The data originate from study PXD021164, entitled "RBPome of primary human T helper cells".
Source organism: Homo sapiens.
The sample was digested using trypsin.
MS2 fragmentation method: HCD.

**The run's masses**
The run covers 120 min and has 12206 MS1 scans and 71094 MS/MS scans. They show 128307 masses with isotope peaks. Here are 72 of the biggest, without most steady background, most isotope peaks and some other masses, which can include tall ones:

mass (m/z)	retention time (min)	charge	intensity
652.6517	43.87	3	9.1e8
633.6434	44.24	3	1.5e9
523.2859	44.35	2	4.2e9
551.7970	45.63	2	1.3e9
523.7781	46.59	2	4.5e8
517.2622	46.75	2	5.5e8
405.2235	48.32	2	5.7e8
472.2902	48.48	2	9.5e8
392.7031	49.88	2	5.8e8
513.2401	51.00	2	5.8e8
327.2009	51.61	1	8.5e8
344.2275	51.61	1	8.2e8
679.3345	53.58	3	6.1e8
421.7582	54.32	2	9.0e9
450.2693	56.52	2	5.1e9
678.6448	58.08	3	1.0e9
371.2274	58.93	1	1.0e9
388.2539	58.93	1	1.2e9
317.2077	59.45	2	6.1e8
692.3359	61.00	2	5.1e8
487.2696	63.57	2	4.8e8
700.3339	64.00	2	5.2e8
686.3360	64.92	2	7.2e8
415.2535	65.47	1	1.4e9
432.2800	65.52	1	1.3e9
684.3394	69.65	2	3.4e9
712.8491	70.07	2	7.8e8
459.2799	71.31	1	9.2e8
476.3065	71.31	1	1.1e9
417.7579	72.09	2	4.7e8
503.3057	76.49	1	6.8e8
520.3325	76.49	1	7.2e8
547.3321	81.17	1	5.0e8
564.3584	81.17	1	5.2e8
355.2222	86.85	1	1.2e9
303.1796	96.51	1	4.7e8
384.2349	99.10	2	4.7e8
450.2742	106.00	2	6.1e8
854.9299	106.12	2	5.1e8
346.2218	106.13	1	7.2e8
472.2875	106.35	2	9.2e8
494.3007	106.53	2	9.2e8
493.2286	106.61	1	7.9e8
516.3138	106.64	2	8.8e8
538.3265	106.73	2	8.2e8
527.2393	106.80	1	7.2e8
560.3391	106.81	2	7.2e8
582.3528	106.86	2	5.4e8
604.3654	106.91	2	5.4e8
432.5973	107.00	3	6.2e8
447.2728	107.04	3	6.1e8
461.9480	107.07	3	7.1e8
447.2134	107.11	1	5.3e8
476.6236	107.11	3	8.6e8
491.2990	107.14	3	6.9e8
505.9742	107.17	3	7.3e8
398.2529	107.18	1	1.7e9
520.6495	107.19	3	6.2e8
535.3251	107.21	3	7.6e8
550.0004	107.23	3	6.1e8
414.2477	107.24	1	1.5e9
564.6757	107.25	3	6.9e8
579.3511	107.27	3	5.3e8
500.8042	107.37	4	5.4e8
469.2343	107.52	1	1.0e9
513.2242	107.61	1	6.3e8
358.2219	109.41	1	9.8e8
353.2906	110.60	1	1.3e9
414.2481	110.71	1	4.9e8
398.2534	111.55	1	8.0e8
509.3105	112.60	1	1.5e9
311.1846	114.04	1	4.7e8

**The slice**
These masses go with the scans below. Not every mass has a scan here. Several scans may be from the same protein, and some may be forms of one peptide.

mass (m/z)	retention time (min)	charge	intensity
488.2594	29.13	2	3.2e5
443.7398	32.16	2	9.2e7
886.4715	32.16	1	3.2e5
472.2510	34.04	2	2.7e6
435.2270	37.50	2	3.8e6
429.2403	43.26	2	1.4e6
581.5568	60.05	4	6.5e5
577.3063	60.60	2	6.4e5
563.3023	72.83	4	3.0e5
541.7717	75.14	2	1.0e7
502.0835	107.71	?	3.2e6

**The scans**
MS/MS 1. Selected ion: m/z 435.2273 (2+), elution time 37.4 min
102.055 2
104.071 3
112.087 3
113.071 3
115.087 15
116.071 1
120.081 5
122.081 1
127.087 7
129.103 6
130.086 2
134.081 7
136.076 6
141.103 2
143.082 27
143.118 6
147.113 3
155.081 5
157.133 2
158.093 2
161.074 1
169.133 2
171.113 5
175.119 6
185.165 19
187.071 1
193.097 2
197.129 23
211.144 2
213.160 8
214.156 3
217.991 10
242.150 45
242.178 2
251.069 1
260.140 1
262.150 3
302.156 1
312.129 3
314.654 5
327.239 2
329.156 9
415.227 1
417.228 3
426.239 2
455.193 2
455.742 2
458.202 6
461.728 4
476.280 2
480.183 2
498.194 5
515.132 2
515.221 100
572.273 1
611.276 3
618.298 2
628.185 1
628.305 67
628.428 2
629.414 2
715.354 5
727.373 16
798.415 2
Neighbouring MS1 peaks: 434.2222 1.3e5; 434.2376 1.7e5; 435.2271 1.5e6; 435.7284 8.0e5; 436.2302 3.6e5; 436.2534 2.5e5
Assigned peaks: 102.055 = imm. E, 112.087 = imm. R-NH3, 115.087 = a2+, 143.082 = b2+, 143.118 = AV-CO internal, 158.093 = y1-NH3+, 171.113 = AV internal, 175.119 = y1+, 185.165 = VL-CO internal, 187.071 = GE internal, 213.160 = VL internal, 214.156 = a3+, 242.150 = b3+, 312.129 = y3-NH3+, 314.654 = y6++, 329.156 = y3+, 458.202 = y4+, 498.194 = y5-NH3+, 515.221 = y5+, 611.276 = y6-NH3+, 628.305 = y6+, 727.373 = y7+, 798.415 = y8+
Shortlist:
1. AAVLGEN[Ammonia-loss]GR - 75%

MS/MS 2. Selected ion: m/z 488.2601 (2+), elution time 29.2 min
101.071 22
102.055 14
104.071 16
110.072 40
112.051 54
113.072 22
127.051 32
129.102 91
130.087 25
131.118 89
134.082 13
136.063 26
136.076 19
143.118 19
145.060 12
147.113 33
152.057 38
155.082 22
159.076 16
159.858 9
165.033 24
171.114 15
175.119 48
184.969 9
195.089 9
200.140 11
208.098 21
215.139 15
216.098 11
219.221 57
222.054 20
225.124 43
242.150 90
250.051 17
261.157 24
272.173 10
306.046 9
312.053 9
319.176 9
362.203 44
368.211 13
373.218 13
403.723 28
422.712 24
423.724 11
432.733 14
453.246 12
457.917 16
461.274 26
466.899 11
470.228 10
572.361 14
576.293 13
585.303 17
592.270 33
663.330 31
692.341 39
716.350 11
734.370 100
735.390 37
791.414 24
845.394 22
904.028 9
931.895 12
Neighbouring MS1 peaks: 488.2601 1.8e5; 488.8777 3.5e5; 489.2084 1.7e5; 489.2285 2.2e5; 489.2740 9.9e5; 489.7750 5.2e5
Assigned peaks: 101.071 = imm. Q, 129.102 = y1-H2O+, 130.087 = y1-NH3+, 147.113 = y1+, 225.124 = b2-NH3+, 242.150 = b2+, 261.157 = y2+, 362.203 = y3+, 422.712 = y8-H2O++, 461.274 = y4+, 576.293 = y5+, 663.330 = y6+, 716.350 = y7-H2O+, 734.370 = y7+, 845.394 = y8-NH3+
Shortlist:
1. LQASN[Deamidated]VTNK - 99%

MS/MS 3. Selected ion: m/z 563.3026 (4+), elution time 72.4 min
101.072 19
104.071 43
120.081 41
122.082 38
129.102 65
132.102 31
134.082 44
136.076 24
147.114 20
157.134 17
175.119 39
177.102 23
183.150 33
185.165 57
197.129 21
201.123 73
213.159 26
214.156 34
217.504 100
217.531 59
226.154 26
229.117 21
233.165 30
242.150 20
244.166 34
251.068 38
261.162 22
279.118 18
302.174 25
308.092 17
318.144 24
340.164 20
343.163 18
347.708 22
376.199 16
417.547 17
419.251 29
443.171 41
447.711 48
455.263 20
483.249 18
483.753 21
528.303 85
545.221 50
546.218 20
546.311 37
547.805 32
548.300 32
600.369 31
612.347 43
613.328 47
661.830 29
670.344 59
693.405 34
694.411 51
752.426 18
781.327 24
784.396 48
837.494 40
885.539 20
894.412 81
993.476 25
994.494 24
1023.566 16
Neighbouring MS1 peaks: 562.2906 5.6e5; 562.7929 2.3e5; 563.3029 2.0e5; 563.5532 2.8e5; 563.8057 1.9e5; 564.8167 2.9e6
Assigned peaks: 101.072 = imm. Q, 129.102 = y1-H2O+, 147.114 = y1+, 185.165 = a2+, 213.159 = b2+, 226.154 = y2-H2O+, 242.150 = LAG internal, 244.166 = y2+, 343.163 = DIN internal, 419.251 = y7++, 547.805 = y10++, 612.347 = y5+, 613.328 = y11++, 661.830 = y12-NH3++, 670.344 = y12++, 784.396 = y14++, 837.494 = y7+, 1023.566 = y9+
Shortlist:
1. VLAGQTLDINMAGEPKPDRPK - 99%

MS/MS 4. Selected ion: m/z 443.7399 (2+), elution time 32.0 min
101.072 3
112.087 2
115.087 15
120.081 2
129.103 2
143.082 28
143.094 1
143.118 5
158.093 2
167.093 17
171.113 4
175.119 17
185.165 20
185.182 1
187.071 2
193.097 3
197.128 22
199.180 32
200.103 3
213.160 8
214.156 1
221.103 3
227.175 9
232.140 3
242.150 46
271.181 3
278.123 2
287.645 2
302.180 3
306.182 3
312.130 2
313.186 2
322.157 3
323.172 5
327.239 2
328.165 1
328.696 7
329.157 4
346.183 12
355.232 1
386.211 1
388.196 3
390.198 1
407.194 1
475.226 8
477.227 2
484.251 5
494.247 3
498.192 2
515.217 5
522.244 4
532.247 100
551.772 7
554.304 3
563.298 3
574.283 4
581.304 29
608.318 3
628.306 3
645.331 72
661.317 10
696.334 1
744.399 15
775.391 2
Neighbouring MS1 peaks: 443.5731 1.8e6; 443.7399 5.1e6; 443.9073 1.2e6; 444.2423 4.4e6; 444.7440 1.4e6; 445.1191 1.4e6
Assigned peaks: 112.087 = imm. R-NH3, 115.087 = a2+, 143.082 = b2+, 143.118 = AV-CO internal, 158.093 = y1-NH3+, 171.113 = AV internal, 175.119 = y1+, 185.165 = VL-CO internal, 187.071 = GE internal, 213.160 = VL internal, 214.156 = a3+, 232.140 = y2+, 242.150 = b3+, 323.172 = y6++, 327.239 = a4+, 329.157 = y3-NH3+, 346.183 = y3+, 355.232 = b4+, 475.226 = y4+, 515.217 = y5-NH3+, 532.247 = y5+, 628.306 = y6-NH3+, 645.331 = y6+, 744.399 = y7+
Shortlist:
1. AAVLGENGR - 99%

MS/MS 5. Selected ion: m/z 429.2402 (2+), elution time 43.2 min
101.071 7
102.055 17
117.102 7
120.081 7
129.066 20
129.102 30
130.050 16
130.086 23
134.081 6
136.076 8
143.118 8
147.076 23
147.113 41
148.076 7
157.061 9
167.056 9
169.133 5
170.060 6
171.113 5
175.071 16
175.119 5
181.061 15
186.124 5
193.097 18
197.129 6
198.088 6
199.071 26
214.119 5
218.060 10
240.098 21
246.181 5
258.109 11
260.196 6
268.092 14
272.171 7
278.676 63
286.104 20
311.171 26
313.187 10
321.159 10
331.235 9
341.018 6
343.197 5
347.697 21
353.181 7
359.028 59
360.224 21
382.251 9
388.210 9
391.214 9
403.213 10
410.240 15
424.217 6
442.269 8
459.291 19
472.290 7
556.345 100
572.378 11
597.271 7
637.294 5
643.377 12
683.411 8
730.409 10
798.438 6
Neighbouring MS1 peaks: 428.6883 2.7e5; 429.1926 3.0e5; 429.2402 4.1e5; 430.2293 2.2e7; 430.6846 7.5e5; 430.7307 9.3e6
Assigned peaks: 101.071 = imm. Q, 129.102 = y1-H2O+, 130.086 = y1-NH3+, 147.076 = a2+, 147.113 = y1+, 157.061 = b2-H2O+, 175.071 = b2+, 258.109 = a3+, 260.196 = y2+, 268.092 = b3-H2O+, 286.104 = b3+, 313.187 = LQA internal, 331.235 = y3+, 353.181 = E[Dehydrated]LQ internal, 424.217 = E[Dehydrated]LQA internal, 442.269 = y4-NH3+, 459.291 = y4+, 572.378 = y5+, 683.411 = y6+
Shortlist:
1. SSE[Dehydrated]LQAIK - 85%

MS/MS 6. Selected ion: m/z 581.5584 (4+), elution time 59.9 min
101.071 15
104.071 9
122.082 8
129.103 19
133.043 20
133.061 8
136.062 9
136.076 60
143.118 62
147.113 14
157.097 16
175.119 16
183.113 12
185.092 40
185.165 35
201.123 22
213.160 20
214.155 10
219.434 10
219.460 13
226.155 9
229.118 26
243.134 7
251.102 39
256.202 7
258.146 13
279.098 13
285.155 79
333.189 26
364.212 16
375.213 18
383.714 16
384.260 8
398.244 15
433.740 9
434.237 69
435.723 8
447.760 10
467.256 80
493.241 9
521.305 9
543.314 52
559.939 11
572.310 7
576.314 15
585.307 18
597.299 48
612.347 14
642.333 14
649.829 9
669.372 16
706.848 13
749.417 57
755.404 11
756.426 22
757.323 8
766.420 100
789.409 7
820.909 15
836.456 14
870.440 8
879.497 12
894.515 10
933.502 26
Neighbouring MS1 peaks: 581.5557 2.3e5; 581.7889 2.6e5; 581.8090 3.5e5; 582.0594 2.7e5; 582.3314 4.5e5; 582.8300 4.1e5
Assigned peaks: 101.071 = imm. Q, 129.103 = y1-H2O+, 147.113 = y1+, 185.165 = a2+, 213.160 = b2+, 226.155 = y2-H2O+, 256.202 = a3+, 447.760 = y7++, 572.310 = y4+, 576.314 = y10++, 585.307 = y15+++, 649.829 = y11++, 669.372 = y5+, 706.848 = y12++, 820.909 = y14++, 894.515 = y7+
Shortlist:
1. VLAGQTLDINM[Oxidation]AGEPKPD[Carbamidomethyl]RPK - 30%
2. VLAGQTLDINM[Oxidation]AGEPK[Carbamidomethyl]PDRPK - 5%

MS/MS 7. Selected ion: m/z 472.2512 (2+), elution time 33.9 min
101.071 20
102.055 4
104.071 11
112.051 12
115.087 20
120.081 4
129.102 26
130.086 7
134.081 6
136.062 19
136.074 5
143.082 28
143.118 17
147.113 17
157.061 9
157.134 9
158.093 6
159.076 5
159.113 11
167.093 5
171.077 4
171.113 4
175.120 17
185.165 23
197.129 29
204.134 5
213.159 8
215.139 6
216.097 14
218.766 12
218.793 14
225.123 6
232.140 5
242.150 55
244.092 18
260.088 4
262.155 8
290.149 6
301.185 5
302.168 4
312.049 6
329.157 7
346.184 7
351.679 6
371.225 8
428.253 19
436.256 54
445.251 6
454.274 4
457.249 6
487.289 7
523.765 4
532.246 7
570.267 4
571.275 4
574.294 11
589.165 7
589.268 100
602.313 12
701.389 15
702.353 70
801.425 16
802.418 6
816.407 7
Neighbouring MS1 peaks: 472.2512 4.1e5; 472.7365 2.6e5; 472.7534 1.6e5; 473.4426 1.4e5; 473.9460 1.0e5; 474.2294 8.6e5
Relative to scan 4, the neutral mass is about 57.02 Da heavier. The peaks in common include that scan's b2+, b3+, y1+, y2+ and y3+. Moved by the same mass, divided by the ion's charge: that scan's y4+ to 532.246, y5+ to 589.268, y6+ to 702.353, y6++ to 351.679, y7+ to 801.425.
Assigned peaks: 115.087 = a2+, 143.082 = b2+, 158.093 = y1-NH3+, 175.120 = y1+, 232.140 = y2+, 242.150 = b3+, 329.157 = y3-NH3+, 346.184 = y3+, 351.679 = y6++, 532.246 = y4+, 589.268 = y5+, 702.353 = y6+, 801.425 = y7+
Shortlist:
1. AAVLGE[Carbamidomethyl]NGR - 90%

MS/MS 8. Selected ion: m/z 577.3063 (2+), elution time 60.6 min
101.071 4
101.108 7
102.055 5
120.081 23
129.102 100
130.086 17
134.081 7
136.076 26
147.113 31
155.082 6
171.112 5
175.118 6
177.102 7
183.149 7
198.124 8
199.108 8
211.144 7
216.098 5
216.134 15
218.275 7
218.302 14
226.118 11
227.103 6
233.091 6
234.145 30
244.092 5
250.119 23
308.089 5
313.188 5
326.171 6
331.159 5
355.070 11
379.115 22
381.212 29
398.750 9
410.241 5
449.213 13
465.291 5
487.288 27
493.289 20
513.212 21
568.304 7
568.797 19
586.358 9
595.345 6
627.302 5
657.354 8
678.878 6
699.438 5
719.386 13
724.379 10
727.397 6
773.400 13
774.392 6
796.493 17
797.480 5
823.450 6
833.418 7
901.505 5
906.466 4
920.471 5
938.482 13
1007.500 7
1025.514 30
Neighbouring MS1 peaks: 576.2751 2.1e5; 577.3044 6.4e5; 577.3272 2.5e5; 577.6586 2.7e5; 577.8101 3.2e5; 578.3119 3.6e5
Assigned peaks: 101.108 = a1+, 102.055 = imm. E, 120.081 = imm. F, 129.102 = y1-H2O+, 130.086 = y1-NH3+, 147.113 = y1+, 198.124 = b2-H2O+, 199.108 = b2-NH3+, 216.134 = b2+, 234.145 = y2+, 331.159 = b3+, 381.212 = y3+, 568.304 = precursor-H2O++, 568.797 = precursor-NH3++, 595.345 = y5+, 724.379 = y6+, 773.400 = b7+, 823.450 = y7+, 920.471 = b8+, 938.482 = y8+, 1007.500 = b9+, 1025.514 = y9+
Shortlist:
1. KSDVETIFSK - 99%
Likely also present: RPPAAPENTPLVPSGVK, charge 3, m/z 577.32; its peaks: 487.288 = y5+, 493.289 = b5+, 586.358 = y6+, 699.438 = y7+, 719.386 = b7+, 796.493 = y8+

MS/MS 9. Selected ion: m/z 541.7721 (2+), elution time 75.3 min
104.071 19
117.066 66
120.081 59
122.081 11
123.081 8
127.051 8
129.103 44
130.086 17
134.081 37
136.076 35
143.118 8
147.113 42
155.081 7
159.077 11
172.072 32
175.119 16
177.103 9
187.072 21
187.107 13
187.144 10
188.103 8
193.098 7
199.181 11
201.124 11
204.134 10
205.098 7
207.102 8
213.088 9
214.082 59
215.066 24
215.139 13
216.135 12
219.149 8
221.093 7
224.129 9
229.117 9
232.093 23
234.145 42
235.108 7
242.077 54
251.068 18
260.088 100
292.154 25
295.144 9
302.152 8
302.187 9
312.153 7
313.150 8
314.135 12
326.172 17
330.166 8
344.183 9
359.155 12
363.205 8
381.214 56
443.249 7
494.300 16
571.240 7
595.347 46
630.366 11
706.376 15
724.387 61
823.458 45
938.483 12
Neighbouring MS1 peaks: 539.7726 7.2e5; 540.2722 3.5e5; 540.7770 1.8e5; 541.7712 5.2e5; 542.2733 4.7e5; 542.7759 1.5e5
Relative to scan 8, this peptide measures about 71.07 Da lighter. The peaks in common include scan 8's y1+, y2+, y3+, y5+, y6+, y7+ and y8+. Shifted by that mass: that scan's b3+ to 260.088 (b2+ here).
Assigned peaks: 117.066 = a1+, 120.081 = imm. F, 129.103 = y1-H2O+, 130.086 = y1-NH3+, 147.113 = y1+, 187.144 = TI-CO internal, 201.124 = VE-CO internal, 215.139 = TI internal, 216.135 = y2-H2O+, 229.117 = VE internal, 232.093 = a2+, 234.145 = y2+, 235.108 = FS internal, 242.077 = b2-H2O+, 260.088 = b2+, 312.153 = VET-H2O internal, 326.172 = ETI-H2O internal, 330.166 = VET internal, 344.183 = ETI internal, 359.155 = b3+, 363.205 = y3-H2O+, 381.214 = y3+, 443.249 = VETI internal, 494.300 = y4+, 571.240 = b5-H2O+, 595.347 = y5+, 706.376 = y6-H2O+, 724.387 = y6+, 823.458 = y7+, 938.483 = y8+
Shortlist:
1. [Carbamidomethyl]-SDVETIFSK - 90%

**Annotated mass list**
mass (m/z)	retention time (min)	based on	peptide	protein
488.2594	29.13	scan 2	LQASN[Deamidated]VTNK	RALY
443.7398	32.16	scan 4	AAVLGENGR	RALY
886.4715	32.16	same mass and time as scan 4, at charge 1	AAVLGENGR	RALY
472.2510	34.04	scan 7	AAVLGE[Carbamidomethyl]NGR	RALY
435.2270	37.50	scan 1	AAVLGEN[Ammonia-loss]GR (uncertain)	RALY, if the peptide is right
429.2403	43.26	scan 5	SSE[Dehydrated]LQAIK	RALY
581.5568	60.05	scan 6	VLAGQTLDINM[Oxidation]AGEPKPD[Carbamidomethyl]RPK (only a guess)	RALY, if the peptide is right
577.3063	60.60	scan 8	KSDVETIFSK	RALY
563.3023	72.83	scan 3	VLAGQTLDINMAGEPKPDRPK	RALY
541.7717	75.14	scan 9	[Carbamidomethyl]-SDVETIFSK	RALY
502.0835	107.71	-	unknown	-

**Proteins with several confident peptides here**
- Scans 2, 3, 4, 5, 7, 8 and 9: 6 peptides of RNA-binding protein Raly (RALY, Q9UKM9). These scans cover residues 5-13, 35-44, 70-99 and 184-191 of its 306 residues. Scans 1 and 6 may belong here too.